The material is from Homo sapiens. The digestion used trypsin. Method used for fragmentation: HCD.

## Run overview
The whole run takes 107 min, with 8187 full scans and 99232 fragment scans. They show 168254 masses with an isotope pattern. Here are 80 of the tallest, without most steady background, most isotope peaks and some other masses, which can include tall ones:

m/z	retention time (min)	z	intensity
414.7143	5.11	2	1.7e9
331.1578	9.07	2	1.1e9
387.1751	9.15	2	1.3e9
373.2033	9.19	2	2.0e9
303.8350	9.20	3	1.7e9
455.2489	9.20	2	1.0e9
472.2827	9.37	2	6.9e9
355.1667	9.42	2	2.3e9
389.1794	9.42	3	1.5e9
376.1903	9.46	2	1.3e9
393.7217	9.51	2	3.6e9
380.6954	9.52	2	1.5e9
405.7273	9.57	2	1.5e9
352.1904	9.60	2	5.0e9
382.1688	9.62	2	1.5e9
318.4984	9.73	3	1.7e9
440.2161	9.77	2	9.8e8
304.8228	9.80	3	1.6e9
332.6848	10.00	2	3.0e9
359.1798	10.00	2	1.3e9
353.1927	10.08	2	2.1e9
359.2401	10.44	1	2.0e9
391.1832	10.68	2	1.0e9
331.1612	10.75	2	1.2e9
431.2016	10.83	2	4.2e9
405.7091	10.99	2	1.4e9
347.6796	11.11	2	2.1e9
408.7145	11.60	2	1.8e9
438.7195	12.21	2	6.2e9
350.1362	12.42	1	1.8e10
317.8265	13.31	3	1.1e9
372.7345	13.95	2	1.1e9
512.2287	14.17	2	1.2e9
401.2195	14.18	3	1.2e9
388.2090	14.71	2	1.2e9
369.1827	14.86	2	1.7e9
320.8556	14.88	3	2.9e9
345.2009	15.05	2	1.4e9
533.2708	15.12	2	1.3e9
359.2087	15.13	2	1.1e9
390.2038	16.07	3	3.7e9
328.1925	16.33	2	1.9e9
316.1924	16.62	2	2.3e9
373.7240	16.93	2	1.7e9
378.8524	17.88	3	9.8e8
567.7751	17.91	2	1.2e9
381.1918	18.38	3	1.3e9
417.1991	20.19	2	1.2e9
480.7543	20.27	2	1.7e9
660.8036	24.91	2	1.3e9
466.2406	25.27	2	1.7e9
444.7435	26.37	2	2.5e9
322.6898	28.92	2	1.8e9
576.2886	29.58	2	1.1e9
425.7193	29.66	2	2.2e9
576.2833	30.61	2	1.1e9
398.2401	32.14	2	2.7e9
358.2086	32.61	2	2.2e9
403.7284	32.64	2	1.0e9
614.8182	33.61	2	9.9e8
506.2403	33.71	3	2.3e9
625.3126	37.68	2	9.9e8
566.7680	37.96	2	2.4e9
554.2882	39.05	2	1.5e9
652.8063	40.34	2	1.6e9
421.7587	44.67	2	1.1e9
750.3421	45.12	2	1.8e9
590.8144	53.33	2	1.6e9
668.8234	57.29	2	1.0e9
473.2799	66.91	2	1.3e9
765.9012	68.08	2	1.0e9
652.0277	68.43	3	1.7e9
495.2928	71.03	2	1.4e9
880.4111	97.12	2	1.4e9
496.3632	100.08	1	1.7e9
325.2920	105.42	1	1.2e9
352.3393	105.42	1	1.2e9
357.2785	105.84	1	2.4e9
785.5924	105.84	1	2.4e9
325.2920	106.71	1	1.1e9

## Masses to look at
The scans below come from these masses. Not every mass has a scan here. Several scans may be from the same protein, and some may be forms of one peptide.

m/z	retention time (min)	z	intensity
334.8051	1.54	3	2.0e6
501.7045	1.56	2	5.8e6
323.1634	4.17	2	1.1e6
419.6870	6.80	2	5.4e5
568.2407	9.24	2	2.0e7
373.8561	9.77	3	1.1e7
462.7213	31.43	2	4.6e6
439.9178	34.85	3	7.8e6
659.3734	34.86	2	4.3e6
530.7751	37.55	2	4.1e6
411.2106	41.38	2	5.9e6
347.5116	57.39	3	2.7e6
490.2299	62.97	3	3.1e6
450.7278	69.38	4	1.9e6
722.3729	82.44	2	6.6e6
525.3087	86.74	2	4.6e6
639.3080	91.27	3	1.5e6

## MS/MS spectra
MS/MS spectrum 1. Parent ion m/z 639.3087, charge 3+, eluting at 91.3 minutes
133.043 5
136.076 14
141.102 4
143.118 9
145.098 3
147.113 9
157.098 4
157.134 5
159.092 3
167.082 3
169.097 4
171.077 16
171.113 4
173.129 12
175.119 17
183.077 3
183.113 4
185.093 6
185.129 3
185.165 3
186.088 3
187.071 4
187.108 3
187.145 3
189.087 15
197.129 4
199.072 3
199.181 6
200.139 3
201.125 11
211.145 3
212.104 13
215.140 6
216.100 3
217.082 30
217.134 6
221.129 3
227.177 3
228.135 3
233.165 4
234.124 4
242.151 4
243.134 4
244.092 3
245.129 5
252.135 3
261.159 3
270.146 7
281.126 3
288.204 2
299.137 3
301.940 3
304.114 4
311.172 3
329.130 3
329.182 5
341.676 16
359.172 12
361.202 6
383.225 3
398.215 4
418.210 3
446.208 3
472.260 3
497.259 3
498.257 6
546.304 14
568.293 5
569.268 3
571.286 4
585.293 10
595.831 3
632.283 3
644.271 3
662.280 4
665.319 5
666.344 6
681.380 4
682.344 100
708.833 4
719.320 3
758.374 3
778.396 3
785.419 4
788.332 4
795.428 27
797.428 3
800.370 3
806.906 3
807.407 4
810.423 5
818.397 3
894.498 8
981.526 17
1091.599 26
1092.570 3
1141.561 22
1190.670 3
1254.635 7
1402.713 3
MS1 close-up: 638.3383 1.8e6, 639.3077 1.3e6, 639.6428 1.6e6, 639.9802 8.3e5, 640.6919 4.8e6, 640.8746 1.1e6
First choice: TDSPNFLC[Carbamidomethyl]SVLPSHWR [0.99]
Source protein: Runt-related transcription factor 2 (RUNX2, Q13950) (or a close relative)
Identified fragments: 682.344 (y5) | 217.082 (b2) | 795.428 (y6) | 1141.561 (y9) | 175.119 (y1) | 981.526 (y8) | 341.676 (y5(2+)) | 189.087 (a2) | 212.104 (PN internal) | 359.172 (PNF internal) | 585.293 (y4) | 894.498 (y7) | 1254.635 (y10) | 361.202 (y2) | 498.257 (y3) | 185.093 (SP internal) | 133.043 (immonium C(cam)) | 665.319 (y5-17) | 662.280 (b6) | 157.098 (SP-28 internal) | 807.407 (y13(2+) M+1) | 304.114 (b3) | 571.286 (y9(2+)) | 169.097 (SV-18 internal) | 398.215 (y6(2+)) | 233.165 (FL-28 internal) | 281.126 (SPN-18 internal) | 806.906 (y13(2+)) | 446.208 (SPNF internal) | 159.092 (immonium W) | 644.271 (b6-18) | 719.320 (PNFLC[Carbamidomethyl]S internal) | 187.108 (SV internal) | 472.260 (PNFL internal) | 167.082 (SP-18 internal) | 299.137 (SPN internal) | 261.159 (FL internal) | 758.374 (y12(2+)) | 778.396 (y6-17) | 199.072 (b2-18) | 211.145 (LP internal)

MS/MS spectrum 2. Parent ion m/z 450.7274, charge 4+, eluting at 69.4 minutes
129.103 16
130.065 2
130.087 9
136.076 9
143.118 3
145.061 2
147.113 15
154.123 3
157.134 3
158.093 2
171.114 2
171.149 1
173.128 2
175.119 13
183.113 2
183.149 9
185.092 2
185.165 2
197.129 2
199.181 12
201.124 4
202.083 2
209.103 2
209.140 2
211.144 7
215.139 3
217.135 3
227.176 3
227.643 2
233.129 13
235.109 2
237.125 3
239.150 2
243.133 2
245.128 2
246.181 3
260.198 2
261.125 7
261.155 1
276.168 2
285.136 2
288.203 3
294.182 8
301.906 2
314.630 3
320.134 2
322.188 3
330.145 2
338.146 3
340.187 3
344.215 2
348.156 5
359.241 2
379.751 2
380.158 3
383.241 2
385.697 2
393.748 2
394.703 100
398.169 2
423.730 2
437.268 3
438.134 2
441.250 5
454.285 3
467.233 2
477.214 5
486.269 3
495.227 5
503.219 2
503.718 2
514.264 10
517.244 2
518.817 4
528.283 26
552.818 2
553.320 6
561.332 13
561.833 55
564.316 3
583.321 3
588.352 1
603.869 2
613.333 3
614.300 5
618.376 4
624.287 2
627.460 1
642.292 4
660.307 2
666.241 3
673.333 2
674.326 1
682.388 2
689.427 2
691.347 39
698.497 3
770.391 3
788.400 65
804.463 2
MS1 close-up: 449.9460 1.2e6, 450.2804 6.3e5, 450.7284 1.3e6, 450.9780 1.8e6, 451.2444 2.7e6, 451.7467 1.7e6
First choice: VREEVPLELVEAHVK with an iron(III) ion in place of three protons (+52.911 Da); the site is not settled [0.40]; alternatively something else [0.60]
Source protein: SWI/SNF complex subunit SMARCC1 (SMARCC1, Q92922), if the peptide is right
Identified fragments: 129.103 (y1-18) | 147.113 (y1) | 130.087 (y1-17) | 583.321 (y5) | 246.181 (y2) | 454.285 (y4) | 666.241 (b5) | 682.388 (y6) | 227.643 (y4(2+)) | 503.718 (b8(2+) M+1) | 383.241 (y3) | 438.134 (b3) | 239.150 (b2-17) | 503.219 (b8(2+))

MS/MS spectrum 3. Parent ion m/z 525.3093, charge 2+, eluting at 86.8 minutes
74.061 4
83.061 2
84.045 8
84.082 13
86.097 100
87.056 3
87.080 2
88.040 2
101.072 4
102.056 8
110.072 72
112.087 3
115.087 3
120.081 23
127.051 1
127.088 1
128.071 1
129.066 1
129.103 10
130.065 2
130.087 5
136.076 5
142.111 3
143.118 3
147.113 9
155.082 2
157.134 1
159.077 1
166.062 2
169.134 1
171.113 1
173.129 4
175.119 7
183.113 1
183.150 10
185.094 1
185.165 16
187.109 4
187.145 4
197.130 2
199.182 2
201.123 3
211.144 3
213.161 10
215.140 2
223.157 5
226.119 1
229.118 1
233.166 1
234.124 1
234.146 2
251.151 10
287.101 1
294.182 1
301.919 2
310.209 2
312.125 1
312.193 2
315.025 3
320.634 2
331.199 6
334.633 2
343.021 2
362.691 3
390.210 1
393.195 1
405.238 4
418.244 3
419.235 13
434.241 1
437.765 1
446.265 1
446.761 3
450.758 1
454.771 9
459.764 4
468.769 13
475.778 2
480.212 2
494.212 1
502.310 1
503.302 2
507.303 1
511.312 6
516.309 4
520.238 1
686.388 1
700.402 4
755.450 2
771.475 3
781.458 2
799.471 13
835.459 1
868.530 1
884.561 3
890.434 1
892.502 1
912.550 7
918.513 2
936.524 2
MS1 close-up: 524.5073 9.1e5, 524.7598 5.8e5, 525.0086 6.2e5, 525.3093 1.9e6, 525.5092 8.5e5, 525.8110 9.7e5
First choice: HLLVVPESR [0.30]; alternatively something else [0.70]
Source protein: Cyclin-dependent kinase 11A (CDK11A, Q9UQ88) (or a close relative), if the peptide is right
Identified fragments: 86.097 (immonium L/I) | 110.072 (immonium H) | 185.165 (LV-28 internal) | 799.471 (y7) | 213.161 (LV internal) | 251.151 (b2) | 84.045 (immonium E-18) | 102.056 (immonium E) | 912.550 (y8) | 175.119 (y1) | 223.157 (a2) | 516.309 (prec-18(2+)) | 112.087 (immonium R-17) | 781.458 (y7-18) | 197.130 (VP internal) | 686.388 (y6) | 169.134 (VP-28 internal)

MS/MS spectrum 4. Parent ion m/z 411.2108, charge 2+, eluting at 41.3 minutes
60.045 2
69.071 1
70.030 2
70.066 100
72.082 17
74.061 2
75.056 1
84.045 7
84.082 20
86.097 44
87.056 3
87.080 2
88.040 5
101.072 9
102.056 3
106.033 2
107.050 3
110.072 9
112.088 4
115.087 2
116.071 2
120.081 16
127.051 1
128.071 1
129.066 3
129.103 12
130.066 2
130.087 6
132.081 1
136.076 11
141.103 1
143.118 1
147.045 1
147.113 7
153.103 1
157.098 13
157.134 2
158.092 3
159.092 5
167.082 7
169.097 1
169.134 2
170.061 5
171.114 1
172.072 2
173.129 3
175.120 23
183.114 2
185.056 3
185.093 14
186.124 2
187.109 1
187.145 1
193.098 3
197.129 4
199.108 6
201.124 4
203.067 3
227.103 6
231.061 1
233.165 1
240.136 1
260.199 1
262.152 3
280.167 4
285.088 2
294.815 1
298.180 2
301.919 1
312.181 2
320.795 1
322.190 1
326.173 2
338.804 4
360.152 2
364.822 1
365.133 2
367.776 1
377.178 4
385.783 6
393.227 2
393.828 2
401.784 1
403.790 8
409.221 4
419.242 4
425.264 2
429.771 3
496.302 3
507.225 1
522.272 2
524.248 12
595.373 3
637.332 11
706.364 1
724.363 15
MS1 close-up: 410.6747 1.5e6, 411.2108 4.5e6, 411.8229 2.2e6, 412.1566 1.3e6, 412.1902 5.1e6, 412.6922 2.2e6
First choice: PSLFSDR [0.98]
Source protein: Runt-related transcription factor 2 (RUNX2, Q13950)
Identified fragments: 70.066 (immonium P) | 86.097 (immonium L/I) | 175.120 (y1) | 120.081 (immonium F) | 724.363 (y6) | 185.093 (b2) | 157.098 (a2) | 524.248 (y4) | 637.332 (y5) | 167.082 (b2-18) | 88.040 (immonium D) | 112.088 (immonium R-17) | 377.178 (y3) | 280.167 (b3-18) | 201.124 (SL internal) | 158.092 (y1-17) | 173.129 (SL-28 internal) | 185.056 (SD-18 internal) | 203.067 (SD internal) | 360.152 (y3-17) | 298.180 (b3) | 60.045 (immonium S) | 183.114 (SL-18 internal) | 507.225 (y4-17)

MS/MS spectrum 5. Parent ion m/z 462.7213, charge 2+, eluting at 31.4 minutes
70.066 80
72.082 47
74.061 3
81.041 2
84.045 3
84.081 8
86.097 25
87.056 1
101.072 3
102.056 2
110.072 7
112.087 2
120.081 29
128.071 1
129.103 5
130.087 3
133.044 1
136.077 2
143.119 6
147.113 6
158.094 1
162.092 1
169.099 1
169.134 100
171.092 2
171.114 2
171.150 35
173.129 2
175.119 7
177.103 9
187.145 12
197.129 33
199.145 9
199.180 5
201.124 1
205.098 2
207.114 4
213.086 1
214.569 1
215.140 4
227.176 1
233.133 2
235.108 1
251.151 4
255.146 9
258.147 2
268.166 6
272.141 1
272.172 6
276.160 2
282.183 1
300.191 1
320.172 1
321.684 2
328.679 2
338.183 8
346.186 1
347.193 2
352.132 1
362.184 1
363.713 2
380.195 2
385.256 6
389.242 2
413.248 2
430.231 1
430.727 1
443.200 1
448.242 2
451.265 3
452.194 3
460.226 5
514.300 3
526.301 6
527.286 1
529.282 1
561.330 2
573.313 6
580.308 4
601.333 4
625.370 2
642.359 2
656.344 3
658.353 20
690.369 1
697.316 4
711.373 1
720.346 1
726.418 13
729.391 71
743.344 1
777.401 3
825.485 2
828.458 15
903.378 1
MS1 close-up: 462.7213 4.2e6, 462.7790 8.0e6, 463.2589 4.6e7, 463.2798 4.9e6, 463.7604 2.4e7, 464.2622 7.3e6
First choice: GFM[Oxidation]INGNR [0.90]
Source protein: NADH dehydrogenase [ubiquinone] 1 alpha subcomplex assembly factor 3 (NDUFAF3, Q9BU61)
Identified fragments: 120.081 (immonium F) | 86.097 (immonium L/I) | 177.103 (a2) | 175.119 (y1) | 573.313 (y5) | 460.226 (y4) | 112.087 (immonium R-17) | 205.098 (b2) | 87.056 (immonium N) | 443.200 (y4-17) | 158.094 (y1-17) | 352.132 (b3) | 430.727 (prec-64(2+)) | 346.186 (y3) | 720.346 (y6)
Likely co-fragmented peptide: PVAGSELPR [z=2] - 197.129 (b2) | 268.166 (b3) | 272.172 (y2) | 385.256 (y3) | 514.300 (y4) | 601.333 (y5) | 658.353 (y6) | 729.391 (y7) | 828.458 (y8)

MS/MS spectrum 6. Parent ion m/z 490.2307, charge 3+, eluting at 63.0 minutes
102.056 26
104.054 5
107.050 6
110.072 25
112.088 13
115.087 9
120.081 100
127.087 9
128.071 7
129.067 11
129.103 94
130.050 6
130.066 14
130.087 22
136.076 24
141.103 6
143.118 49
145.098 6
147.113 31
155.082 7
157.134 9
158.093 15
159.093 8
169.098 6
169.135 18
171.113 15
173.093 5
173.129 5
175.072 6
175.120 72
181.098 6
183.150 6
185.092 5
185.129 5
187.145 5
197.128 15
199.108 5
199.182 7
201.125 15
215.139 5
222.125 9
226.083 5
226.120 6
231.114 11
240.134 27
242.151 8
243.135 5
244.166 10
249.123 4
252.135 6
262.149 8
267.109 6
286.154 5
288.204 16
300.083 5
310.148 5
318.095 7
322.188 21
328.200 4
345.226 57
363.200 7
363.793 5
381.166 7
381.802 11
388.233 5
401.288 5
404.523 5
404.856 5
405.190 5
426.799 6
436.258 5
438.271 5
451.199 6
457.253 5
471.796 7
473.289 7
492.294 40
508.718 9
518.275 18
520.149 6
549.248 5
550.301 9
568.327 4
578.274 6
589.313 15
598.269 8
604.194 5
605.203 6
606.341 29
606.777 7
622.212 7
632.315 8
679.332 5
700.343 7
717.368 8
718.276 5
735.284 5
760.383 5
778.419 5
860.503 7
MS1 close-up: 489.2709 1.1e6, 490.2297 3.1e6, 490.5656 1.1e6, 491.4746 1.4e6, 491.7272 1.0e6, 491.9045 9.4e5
First choice: EKPVDLQNFGLR and an iron(III) ion in place of three protons (+52.911 Da), position not fixed by the fragments [0.90]
Source protein: SWI/SNF complex subunit SMARCC1 (SMARCC1, Q92922)
Identified fragments: 120.081 (immonium F) | 175.120 (y1) | 345.226 (y3) | 492.294 (y4) | 606.341 (y5) | 240.134 (b2-18) | 102.056 (a1) | 288.204 (y2) | 158.093 (y1-17) | 589.313 (y5-17) | 112.088 (immonium R-17) | 717.368 (y6-17) | 622.212 (b5) | 169.098 (b3-18(2+)) | 604.194 (b5-18) | 436.258 (b4-18) | 735.284 (b6) | 328.200 (y3-17)

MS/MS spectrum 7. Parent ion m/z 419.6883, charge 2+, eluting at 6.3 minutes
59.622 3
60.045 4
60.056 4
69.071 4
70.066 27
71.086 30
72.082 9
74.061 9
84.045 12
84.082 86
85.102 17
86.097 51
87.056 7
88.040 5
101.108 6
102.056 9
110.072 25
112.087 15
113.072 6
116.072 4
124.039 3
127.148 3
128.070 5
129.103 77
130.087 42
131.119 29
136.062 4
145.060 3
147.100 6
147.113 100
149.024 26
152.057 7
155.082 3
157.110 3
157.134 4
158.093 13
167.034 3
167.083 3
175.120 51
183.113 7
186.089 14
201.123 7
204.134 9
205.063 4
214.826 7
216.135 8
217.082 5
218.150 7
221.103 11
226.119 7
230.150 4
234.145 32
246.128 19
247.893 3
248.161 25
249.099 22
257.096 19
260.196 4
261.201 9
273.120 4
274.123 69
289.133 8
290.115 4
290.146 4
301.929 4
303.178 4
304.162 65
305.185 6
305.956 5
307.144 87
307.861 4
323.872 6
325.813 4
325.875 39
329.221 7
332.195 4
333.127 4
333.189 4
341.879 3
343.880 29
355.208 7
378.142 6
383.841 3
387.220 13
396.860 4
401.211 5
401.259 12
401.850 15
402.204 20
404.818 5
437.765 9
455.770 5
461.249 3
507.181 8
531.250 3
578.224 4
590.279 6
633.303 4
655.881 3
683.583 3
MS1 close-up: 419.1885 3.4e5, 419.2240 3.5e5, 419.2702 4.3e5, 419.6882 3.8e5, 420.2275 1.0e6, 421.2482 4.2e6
First choice: [Gln->pyro-Glu]-QHEEANK [0.95]
Source protein: PC4 and SFRS1-interacting protein (PSIP1, O75475)
Identified fragments: 147.113 (y1) | 84.082 (immonium K-17) | 129.103 (y1-18) | 130.087 (y1-17) | 110.072 (immonium H) | 249.099 (b2) | 84.045 (a1) | 221.103 (a2) | 102.056 (immonium E) | 507.181 (b4) | 87.056 (immonium N) | 101.108 (immonium K) | 378.142 (b3) | 590.279 (y5) | 332.195 (y3) | 578.224 (b5)

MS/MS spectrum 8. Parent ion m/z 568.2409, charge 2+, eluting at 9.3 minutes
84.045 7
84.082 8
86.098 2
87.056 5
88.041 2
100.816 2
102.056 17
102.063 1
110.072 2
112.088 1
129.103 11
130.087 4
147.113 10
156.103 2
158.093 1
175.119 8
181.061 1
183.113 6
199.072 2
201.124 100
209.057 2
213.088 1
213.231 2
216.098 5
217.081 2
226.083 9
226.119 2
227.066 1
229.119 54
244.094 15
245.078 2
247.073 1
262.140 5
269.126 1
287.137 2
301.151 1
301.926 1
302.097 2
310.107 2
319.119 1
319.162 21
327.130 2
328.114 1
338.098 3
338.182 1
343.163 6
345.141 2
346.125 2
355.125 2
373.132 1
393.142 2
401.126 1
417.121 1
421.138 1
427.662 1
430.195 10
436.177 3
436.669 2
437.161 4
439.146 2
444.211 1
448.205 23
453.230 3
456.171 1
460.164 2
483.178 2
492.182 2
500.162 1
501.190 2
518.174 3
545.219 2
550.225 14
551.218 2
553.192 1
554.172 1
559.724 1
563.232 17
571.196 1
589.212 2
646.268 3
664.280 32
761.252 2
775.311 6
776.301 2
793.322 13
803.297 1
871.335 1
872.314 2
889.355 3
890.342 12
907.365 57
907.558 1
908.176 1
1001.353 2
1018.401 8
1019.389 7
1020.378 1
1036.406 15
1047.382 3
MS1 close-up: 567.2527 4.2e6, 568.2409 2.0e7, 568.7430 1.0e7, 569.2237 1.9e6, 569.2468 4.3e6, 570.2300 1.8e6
First choice: VENETDEGDK [0.99]
Source protein: SWI/SNF complex subunit SMARCC1 (SMARCC1, Q92922)
Identified fragments: 201.124 (a2) | 907.365 (y8) | 229.119 (b2) | 664.280 (y6) | 448.205 (y4) | 319.162 (y3) | 102.056 (immonium E) | 563.232 (y5) | 1036.406 (y9) | 244.094 (EN internal) | 793.322 (y7) | 890.342 (y8-17) | 129.103 (y1-18) | 430.195 (y4-18) | 147.113 (y1) | 226.083 (EN-18 internal) | 1018.401 (y9-18) | 84.082 (immonium K-17) | 84.045 (immonium E-18) | 1019.389 (y9-17) | 775.311 (y7-18) | 343.163 (b3) | 87.056 (immonium N) | 262.140 (y2) | 216.098 (EN-28 internal) | 130.087 (y1-17) | 889.355 (y8-18) | 646.268 (y6-18) | 199.072 (TD-18 internal) | 245.078 (DE internal) | 545.219 (y5-18) | 327.130 (NET-18 internal) | 346.125 (ETD internal) | 776.301 (y7-17) | 345.141 (NET internal) | 302.097 (DEG internal) | 88.041 (immonium D) | 217.081 (TD internal) | 227.066 (DE-18 internal) | 328.114 (ETD-18 internal) | 301.151 (y3-18) | 559.724 (prec-17(2+))

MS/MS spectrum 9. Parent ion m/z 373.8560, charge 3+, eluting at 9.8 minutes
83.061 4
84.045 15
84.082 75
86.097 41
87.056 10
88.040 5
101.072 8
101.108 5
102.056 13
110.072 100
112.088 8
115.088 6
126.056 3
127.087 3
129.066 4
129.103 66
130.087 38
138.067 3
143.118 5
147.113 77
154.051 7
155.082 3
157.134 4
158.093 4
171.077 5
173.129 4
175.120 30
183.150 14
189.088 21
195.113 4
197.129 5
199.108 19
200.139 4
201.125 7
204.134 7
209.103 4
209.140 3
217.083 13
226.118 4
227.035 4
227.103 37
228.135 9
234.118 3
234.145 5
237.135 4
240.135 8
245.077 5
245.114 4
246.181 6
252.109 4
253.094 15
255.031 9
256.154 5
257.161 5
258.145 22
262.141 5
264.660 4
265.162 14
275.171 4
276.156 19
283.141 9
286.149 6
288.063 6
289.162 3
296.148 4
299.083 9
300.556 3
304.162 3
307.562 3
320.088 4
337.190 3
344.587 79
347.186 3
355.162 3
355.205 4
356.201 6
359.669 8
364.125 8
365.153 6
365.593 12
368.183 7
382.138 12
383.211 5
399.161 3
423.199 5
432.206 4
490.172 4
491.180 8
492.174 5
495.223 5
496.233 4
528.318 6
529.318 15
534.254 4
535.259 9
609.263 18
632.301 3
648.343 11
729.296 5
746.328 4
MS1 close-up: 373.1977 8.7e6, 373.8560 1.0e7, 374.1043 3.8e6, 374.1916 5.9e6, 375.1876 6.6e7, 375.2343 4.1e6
First choice: HDEINHVQK [0.99]
Source protein: Histone acetyltransferase KAT8 (KAT8, Q9H7Z6)
Identified fragments: 110.072 (immonium H) | 147.113 (y1) | 84.082 (immonium K-17) | 129.103 (y1-18) | 86.097 (immonium L/I) | 130.087 (y1-17) | 258.145 (y2-17) | 609.263 (b5) | 84.045 (immonium E-18) | 253.094 (b2) | 102.056 (immonium E) | 382.138 (b3) | 87.056 (immonium N) | 364.125 (b3-18) | 101.072 (immonium Q) | 368.183 (prec-17(3+)) | 365.153 (b6-17(2+)) | 88.040 (immonium D) | 495.223 (b4) | 256.154 (y4(2+)) | 729.296 (b6-17) | 101.108 (immonium K) | 257.161 (y2-18) | 423.199 (b7(2+)) | 275.171 (y2) | 746.328 (b6)

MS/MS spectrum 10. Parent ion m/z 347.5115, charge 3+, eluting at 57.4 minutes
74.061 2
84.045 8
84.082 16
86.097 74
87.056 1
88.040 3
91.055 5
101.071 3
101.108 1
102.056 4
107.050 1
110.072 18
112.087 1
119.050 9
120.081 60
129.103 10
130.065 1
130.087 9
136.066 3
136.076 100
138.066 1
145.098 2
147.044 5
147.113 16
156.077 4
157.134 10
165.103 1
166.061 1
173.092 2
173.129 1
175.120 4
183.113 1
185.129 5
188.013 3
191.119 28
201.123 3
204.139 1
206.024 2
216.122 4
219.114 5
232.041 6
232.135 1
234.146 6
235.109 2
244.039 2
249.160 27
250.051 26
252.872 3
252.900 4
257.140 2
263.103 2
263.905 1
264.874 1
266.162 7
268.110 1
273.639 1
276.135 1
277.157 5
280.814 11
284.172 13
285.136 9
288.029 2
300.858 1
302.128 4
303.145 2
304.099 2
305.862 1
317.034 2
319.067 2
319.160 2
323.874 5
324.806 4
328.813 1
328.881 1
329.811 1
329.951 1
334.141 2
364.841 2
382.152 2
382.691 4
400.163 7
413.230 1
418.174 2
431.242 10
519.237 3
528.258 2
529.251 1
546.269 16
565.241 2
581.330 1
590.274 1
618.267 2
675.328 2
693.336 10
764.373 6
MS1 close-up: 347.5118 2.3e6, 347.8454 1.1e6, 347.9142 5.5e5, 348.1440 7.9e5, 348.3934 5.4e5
First choice: YIAFDFHK [0.99]
Source protein: Phosphatidylinositol-3-phosphatase SAC1 (SACM1L, Q9NTJ5)
Identified fragments: 136.076 (immonium Y) | 86.097 (immonium L/I) | 120.081 (immonium F) | 191.119 (AF-28 internal) | 249.160 (a2) | 110.072 (immonium H) | 546.269 (y4) | 84.082 (immonium K-17) | 147.113 (y1) | 284.172 (y2) | 129.103 (y1-18) | 431.242 (y3) | 693.336 (y5) | 157.134 (IA-28 internal) | 130.087 (y1-17) | 285.136 (FH internal) | 266.162 (y2-18) | 400.163 (DFH internal) | 764.373 (y6) | 219.114 (AF internal) | 185.129 (IA internal) | 277.157 (b2) | 382.691 (y6(2+)) | 216.122 (y3(2+)) | 88.040 (immonium D) | 263.103 (FD internal) | 528.258 (y4-18) | 334.141 (AFD internal) | 235.109 (FD-28 internal) | 257.140 (FH-28 internal) | 74.061 (y1(2+)) | 675.328 (y5-18) | 413.230 (y3-18) | 101.108 (immonium K) | 273.639 (y4(2+))

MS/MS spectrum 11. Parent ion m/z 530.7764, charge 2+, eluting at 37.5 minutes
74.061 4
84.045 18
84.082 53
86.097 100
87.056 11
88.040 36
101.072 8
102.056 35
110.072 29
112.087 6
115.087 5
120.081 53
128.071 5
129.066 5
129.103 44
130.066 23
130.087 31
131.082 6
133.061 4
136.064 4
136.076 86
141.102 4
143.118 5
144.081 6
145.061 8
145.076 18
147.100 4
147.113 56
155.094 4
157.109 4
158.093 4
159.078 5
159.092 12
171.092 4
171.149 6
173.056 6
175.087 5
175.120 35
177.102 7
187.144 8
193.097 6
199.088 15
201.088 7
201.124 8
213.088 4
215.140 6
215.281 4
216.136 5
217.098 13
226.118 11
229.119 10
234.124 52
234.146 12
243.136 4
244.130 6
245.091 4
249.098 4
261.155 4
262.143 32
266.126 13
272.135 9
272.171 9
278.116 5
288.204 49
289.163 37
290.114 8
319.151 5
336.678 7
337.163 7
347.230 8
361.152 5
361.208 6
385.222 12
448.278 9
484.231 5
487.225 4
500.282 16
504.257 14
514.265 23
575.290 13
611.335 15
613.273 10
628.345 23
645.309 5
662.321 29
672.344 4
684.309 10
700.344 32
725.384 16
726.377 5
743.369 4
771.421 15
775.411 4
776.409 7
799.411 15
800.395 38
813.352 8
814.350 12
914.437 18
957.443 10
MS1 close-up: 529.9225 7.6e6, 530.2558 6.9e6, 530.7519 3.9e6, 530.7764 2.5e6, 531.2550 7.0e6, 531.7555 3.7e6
First choice: RLDEWVDK [0.99]
Source protein: Histone acetyltransferase KAT8 (KAT8, Q9H7Z6)
Identified fragments: 86.097 (immonium L/I) | 147.113 (y1) | 84.082 (immonium K-17) | 129.103 (y1-18) | 88.040 (immonium D) | 102.056 (immonium E) | 700.344 (b5) | 262.143 (y2) | 130.087 (y1-17) | 514.265 (b4) | 914.437 (b7) | 84.045 (immonium E-18) | 799.411 (b6) | 771.421 (a6) | 385.222 (b3) | 159.092 (immonium W) | 112.087 (immonium R-17) | 244.130 (y2-18) | 361.208 (y3) | 672.344 (a5)
Likely co-fragmented peptide: HQAFEAELSANQSR [z=3] - 175.120 (y1) | 266.126 (b2) | 337.163 (b3) | 484.231 (b4) | 504.257 (y4) | 575.290 (y5) | 613.273 (b5) | 662.321 (y6) | 684.309 (b6) | 775.411 (y7) | 813.352 (b7)

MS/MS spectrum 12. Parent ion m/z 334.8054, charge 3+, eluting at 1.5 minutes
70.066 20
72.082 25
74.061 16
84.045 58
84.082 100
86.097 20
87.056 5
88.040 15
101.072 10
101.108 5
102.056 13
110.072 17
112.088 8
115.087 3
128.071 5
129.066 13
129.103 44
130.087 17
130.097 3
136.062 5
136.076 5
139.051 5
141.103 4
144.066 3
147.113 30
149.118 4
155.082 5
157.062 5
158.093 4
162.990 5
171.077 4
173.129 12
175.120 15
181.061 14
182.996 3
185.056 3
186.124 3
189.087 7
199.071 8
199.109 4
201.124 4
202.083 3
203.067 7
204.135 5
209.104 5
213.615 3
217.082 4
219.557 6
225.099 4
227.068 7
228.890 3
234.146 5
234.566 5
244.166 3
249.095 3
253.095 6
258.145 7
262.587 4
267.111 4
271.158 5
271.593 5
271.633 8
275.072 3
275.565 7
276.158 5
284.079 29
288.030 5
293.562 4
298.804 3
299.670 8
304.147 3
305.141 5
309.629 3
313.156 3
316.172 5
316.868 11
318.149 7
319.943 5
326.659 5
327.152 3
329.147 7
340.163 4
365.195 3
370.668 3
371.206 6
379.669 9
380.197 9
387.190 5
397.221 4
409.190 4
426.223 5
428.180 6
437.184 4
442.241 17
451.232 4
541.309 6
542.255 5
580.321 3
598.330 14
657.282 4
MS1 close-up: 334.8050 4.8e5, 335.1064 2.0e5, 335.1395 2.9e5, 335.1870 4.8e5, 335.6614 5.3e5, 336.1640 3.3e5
First choice: EDTDHEEK [0.99]
Source protein: PC4 and SFRS1-interacting protein (PSIP1, O75475)
Identified fragments: 84.082 (immonium K-17) | 84.045 (immonium E-18) | 129.103 (y1-18) | 147.113 (y1) | 110.072 (immonium H) | 130.087 (y1-17) | 74.061 (y1(2+)) | 88.040 (immonium D) | 102.056 (a1) | 379.669 (y6(2+)) | 271.633 (y4(2+)) | 329.147 (y5(2+)) | 227.068 (b2-18) | 258.145 (y2-18) | 428.180 (y7-18(2+)) | 276.158 (y2) | 387.190 (y3-18) | 542.255 (y4) | 101.108 (immonium K) | 437.184 (y7(2+)) | 657.282 (y5) | 217.082 (a2) | 370.668 (y6-18(2+))

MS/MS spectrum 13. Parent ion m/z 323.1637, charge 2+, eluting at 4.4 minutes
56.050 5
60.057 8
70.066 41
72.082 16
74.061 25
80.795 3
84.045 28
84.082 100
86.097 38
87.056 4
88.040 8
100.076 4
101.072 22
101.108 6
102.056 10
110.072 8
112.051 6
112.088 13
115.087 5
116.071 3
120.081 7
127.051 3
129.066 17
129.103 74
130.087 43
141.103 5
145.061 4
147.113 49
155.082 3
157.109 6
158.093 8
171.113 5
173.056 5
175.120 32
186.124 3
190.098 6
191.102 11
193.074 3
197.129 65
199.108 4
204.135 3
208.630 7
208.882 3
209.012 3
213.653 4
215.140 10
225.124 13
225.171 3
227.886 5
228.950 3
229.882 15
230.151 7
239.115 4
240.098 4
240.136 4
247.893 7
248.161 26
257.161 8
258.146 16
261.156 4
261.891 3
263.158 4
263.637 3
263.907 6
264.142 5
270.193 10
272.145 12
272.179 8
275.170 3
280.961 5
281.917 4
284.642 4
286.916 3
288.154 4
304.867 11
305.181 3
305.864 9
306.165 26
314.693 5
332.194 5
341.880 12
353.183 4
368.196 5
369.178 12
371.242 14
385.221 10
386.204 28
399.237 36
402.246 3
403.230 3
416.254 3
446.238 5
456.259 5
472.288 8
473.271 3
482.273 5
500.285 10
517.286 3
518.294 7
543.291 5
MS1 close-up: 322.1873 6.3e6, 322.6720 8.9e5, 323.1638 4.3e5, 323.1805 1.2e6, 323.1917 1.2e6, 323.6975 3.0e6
First choice: DGGPATK [0.85]; alternatively something else [0.15]
Source protein: SWI/SNF complex subunit SMARCC1 (SMARCC1, Q92922)
Identified fragments: 84.082 (immonium K-17) | 129.103 (y1-18) | 147.113 (y1) | 130.087 (y1-17) | 70.066 (immonium P) | 248.161 (y2) | 74.061 (immonium T) | 88.040 (a1) | 208.630 (y4(2+)) | 230.151 (y2-18) | 101.108 (immonium K) | 173.056 (b2) | 145.061 (a2) | 473.271 (y5) | 416.254 (y4)

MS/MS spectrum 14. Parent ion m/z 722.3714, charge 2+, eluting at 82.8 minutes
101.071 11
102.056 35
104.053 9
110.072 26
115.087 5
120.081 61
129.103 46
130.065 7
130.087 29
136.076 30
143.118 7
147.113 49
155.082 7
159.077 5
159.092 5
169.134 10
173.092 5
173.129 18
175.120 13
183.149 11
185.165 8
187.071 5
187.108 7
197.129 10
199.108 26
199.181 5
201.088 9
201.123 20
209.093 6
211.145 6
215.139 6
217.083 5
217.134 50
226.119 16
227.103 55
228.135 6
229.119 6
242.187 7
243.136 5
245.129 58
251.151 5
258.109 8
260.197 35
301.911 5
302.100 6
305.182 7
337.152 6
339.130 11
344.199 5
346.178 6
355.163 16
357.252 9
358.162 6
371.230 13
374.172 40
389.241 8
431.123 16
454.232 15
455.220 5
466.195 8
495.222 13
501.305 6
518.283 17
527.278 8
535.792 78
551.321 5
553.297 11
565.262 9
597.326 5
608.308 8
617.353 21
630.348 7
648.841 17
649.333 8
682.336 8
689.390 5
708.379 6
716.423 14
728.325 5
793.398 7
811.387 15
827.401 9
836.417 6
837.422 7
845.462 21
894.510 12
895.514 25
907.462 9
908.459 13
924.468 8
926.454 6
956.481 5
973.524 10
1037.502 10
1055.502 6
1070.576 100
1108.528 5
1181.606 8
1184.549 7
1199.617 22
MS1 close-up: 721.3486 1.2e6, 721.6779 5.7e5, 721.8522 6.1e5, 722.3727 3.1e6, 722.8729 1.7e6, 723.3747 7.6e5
First choice: FPEPQEVVEELK [0.99]
Source protein: Selenoprotein H (SELENOH, Q8IZQ5)
Identified fragments: 1070.576 (y9) | 535.792 (y9(2+)) | 120.081 (immonium F) | 245.129 (b2) | 227.103 (PE internal) | 217.134 (a2) | 147.113 (y1) | 129.103 (y1-18) | 374.172 (b3) | 260.197 (y2) | 102.056 (immonium E) | 130.087 (y1-17) | 199.108 (PE-28 internal) | 1199.617 (y10) | 617.353 (y5) | 845.462 (y7) | 201.123 (EV-28 internal) | 518.283 (y4) | 648.841 (y11(2+)) | 226.119 (PQ internal) | 355.163 (EPQ internal) | 454.232 (PQEV internal) | 716.423 (y6) | 908.459 (b8-18) | 371.230 (y3-18) | 101.071 (immonium Q) | 553.297 (PQEVV internal) | 973.524 (y8) | 1037.502 (b9-18) | 827.401 (b7) | 527.278 (y9-17(2+)) | 258.109 (QE internal) | 389.241 (y3) | 1181.606 (y10-18) | 1184.549 (b10) | 242.187 (y2-18) | 337.152 (EPQ-18 internal) | 229.119 (EV internal) | 1055.502 (b9) | 215.139 (EL-28 internal) | 358.162 (VEE internal) | 209.093 (PE-18 internal) | 346.178 (a3) | 728.325 (b6) | 243.136 (EL internal)

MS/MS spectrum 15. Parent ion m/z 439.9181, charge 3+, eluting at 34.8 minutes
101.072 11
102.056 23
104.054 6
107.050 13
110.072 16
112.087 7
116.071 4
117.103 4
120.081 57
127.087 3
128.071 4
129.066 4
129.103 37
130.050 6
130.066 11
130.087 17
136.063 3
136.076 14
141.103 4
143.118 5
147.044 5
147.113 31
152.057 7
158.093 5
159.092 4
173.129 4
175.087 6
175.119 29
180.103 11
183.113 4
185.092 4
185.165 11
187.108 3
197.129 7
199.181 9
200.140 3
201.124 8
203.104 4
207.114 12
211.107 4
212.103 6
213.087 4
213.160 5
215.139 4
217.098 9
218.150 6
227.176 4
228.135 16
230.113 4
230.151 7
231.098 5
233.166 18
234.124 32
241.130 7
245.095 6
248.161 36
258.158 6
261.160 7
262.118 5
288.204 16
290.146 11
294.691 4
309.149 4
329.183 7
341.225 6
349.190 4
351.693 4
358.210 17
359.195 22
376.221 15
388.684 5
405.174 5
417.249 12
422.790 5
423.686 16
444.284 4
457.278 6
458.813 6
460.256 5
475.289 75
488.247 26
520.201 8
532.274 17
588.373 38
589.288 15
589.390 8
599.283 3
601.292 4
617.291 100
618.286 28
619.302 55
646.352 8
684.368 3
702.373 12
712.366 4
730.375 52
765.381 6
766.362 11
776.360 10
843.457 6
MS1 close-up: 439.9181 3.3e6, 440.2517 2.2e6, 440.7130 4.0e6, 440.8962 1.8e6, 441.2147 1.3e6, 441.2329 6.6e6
First choice: TRTEELIVQTK [0.99]
Source protein: Neurolysin, mitochondrial (NLN, Q9BYT8)
Identified fragments: 617.291 (b5) | 475.289 (y4) | 730.375 (b6) | 588.373 (y5) | 129.103 (y1-18) | 248.161 (y2) | 147.113 (y1) | 488.247 (b4) | 102.056 (immonium E) | 359.195 (y3-17) | 130.087 (y1-17) | 358.210 (y3-18) | 376.221 (y3) | 101.072 (immonium Q) | 112.087 (immonium R-17) | 230.151 (y2-18) | 329.183 (VQT internal) | 241.130 (b2-17) | 258.158 (b2) | 843.457 (b7) | 457.278 (y4-18) | 460.256 (a4) | 712.366 (b6-18) | 294.691 (y5(2+)) | 309.149 (b5(2+)) | 116.071 (y2-17(2+)) | 599.283 (b5-18)

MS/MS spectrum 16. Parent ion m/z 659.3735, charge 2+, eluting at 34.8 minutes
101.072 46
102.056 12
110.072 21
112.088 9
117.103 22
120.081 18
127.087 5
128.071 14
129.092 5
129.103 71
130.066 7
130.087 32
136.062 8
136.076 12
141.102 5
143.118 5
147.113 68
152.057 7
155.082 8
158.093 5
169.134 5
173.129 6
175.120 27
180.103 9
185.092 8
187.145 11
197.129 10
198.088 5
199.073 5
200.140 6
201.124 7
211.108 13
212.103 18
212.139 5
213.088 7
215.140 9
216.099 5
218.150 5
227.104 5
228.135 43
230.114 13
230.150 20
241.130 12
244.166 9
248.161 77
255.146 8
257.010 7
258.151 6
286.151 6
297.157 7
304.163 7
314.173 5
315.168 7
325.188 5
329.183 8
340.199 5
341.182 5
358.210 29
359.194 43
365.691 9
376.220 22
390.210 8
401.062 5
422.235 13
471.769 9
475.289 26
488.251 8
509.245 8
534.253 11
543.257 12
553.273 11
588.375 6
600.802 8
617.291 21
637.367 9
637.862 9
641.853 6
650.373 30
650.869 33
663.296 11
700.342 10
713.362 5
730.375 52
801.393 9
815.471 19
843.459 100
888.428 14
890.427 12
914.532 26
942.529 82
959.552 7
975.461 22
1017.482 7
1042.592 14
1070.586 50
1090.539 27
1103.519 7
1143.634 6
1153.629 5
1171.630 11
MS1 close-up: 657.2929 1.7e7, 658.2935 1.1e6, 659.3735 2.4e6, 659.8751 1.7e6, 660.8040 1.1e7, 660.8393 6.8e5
Same neutral mass as scan 15, in a different charge state and at about the same time. Shared peaks include scan 15's b5, b6, b7, y1, y2, y3, y4 and y5.
First choice: TRTEELIVQTK [0.99]
Source protein: Neurolysin, mitochondrial (NLN, Q9BYT8)
Identified fragments: 843.459 (b7) | 942.529 (b8) | 248.161 (y2) | 129.103 (y1-18) | 147.113 (y1) | 730.375 (b6) | 1070.586 (b9) | 101.072 (immonium Q) | 359.194 (y3-17) | 228.135 (VQ internal) | 650.869 (prec-18(2+) M+1) | 130.087 (y1-17) | 650.373 (prec-18(2+)) | 358.210 (y3-18) | 475.289 (y4) | 914.532 (a8) | 376.220 (y3) | 617.291 (b5) | 230.150 (y2-18) | 212.103 (QT-18 internal) | 1042.592 (a9) | 230.114 (QT internal) | 422.235 (b7(2+)) | 102.056 (immonium E) | 241.130 (b2-17) | 1171.630 (b10) | 112.088 (immonium R-17) | 365.691 (b6(2+)) | 471.769 (b8(2+)) | 329.183 (VQT internal) | 488.251 (b4) | 959.552 (y8) | 588.375 (y5) | 200.140 (VQ-28 internal) | 1143.634 (a10) | 1153.629 (b10-18)

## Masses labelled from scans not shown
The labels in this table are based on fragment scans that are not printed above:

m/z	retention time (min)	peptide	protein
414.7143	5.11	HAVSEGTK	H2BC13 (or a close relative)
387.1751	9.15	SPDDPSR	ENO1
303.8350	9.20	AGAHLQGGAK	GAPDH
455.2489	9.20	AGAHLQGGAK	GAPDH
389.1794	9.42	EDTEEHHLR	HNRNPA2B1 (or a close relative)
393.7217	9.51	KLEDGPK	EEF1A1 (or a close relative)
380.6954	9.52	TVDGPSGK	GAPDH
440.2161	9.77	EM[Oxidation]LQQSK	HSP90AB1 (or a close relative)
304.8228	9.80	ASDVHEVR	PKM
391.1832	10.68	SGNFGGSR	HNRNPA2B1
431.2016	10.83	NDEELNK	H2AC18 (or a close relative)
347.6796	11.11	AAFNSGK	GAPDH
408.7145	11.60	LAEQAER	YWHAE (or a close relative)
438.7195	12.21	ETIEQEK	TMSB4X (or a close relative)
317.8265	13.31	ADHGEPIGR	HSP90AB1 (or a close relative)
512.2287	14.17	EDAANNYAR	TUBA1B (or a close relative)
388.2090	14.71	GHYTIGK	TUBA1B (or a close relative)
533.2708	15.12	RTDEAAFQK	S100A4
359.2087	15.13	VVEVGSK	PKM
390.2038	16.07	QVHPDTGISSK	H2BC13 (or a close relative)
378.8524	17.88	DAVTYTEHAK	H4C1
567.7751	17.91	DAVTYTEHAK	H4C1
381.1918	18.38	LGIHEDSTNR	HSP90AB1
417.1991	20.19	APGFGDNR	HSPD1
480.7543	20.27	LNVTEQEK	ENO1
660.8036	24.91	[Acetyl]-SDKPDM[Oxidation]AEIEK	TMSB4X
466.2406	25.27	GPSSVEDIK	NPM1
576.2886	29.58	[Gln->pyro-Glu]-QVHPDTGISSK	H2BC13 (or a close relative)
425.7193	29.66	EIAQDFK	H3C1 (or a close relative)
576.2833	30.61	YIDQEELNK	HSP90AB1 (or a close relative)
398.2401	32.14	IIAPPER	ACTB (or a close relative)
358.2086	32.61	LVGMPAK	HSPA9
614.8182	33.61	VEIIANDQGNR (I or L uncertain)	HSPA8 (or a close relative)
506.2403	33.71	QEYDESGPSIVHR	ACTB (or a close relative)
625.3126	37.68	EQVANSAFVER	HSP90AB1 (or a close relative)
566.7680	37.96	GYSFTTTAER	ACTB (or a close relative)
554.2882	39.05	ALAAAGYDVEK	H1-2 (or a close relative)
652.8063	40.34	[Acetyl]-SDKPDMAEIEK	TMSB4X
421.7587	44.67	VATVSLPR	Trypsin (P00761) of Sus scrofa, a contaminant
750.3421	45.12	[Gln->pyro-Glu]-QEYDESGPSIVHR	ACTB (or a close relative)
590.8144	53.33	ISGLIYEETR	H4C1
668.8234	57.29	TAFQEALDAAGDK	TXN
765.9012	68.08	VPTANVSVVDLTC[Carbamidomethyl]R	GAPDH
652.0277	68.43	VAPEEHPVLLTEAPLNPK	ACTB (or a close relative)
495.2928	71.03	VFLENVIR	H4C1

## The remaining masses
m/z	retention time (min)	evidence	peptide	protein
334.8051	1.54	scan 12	EDTDHEEK	PSIP1
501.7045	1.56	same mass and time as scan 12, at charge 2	EDTDHEEK	PSIP1
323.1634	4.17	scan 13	DGGPATK	SMARCC1
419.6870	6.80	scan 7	[Gln->pyro-Glu]-QHEEANK	PSIP1
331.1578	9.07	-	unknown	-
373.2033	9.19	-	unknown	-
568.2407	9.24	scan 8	VENETDEGDK	SMARCC1
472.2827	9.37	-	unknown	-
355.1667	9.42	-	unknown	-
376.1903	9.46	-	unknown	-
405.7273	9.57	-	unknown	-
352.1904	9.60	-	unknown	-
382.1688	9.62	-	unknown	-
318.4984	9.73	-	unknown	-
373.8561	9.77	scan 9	HDEINHVQK	KAT8
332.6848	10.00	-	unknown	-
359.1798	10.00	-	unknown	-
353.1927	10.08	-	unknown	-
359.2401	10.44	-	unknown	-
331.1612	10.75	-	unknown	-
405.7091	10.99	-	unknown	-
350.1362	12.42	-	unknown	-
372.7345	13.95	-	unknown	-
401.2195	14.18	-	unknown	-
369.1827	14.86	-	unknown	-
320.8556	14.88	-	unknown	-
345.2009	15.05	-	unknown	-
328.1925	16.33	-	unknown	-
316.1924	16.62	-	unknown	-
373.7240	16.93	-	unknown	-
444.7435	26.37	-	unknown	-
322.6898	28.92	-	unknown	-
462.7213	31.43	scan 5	GFM[Oxidation]INGNR	NDUFAF3
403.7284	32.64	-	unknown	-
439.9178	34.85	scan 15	TRTEELIVQTK	NLN
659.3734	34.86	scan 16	TRTEELIVQTK	NLN
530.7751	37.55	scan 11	RLDEWVDK	KAT8
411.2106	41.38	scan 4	PSLFSDR	RUNX2
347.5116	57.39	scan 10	YIAFDFHK	SACM1L
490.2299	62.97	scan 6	EKPVDLQNFGLR with an iron(III) ion in place of three protons (+52.911 Da); the site is not settled	SMARCC1
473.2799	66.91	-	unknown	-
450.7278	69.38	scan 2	VREEVPLELVEAHVK with an iron(III) ion in place of three protons (+52.911 Da); the site is not settled (only a guess)	SMARCC1, if the peptide is right
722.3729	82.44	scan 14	FPEPQEVVEELK	SELENOH
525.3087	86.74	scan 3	HLLVVPESR (only a guess)	CDK11A (or a close relative), if the peptide is right
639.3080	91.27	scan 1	TDSPNFLC[Carbamidomethyl]SVLPSHWR	RUNX2 (or a close relative)
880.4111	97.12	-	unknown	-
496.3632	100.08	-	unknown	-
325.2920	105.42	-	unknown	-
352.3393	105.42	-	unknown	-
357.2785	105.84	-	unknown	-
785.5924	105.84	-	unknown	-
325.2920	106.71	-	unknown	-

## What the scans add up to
- Scans 1 and 4: 2 peptides of Runt-related transcription factor 2 (RUNX2, Q13950). These scans cover residues 116-131 and 239-245 of its 521 residues. 1 of the peptides could also come from a close relative.
- Scans 6, 8 and 13: 3 peptides of SWI/SNF complex subunit SMARCC1 (SMARCC1, Q92922). These scans cover residues 35-41, 591-602 and 797-806 of its 1105 residues. Scan 2 may belong here too.
- Scans 7 and 12: 2 peptides of PC4 and SFRS1-interacting protein (PSIP1, O75475). These scans cover residues 120-127 and 449-455 of its 530 residues.
- Scans 9 and 11: 2 peptides of Histone acetyltransferase KAT8 (KAT8, Q9H7Z6). These scans cover residues 99-106 and 146-154 of its 458 residues.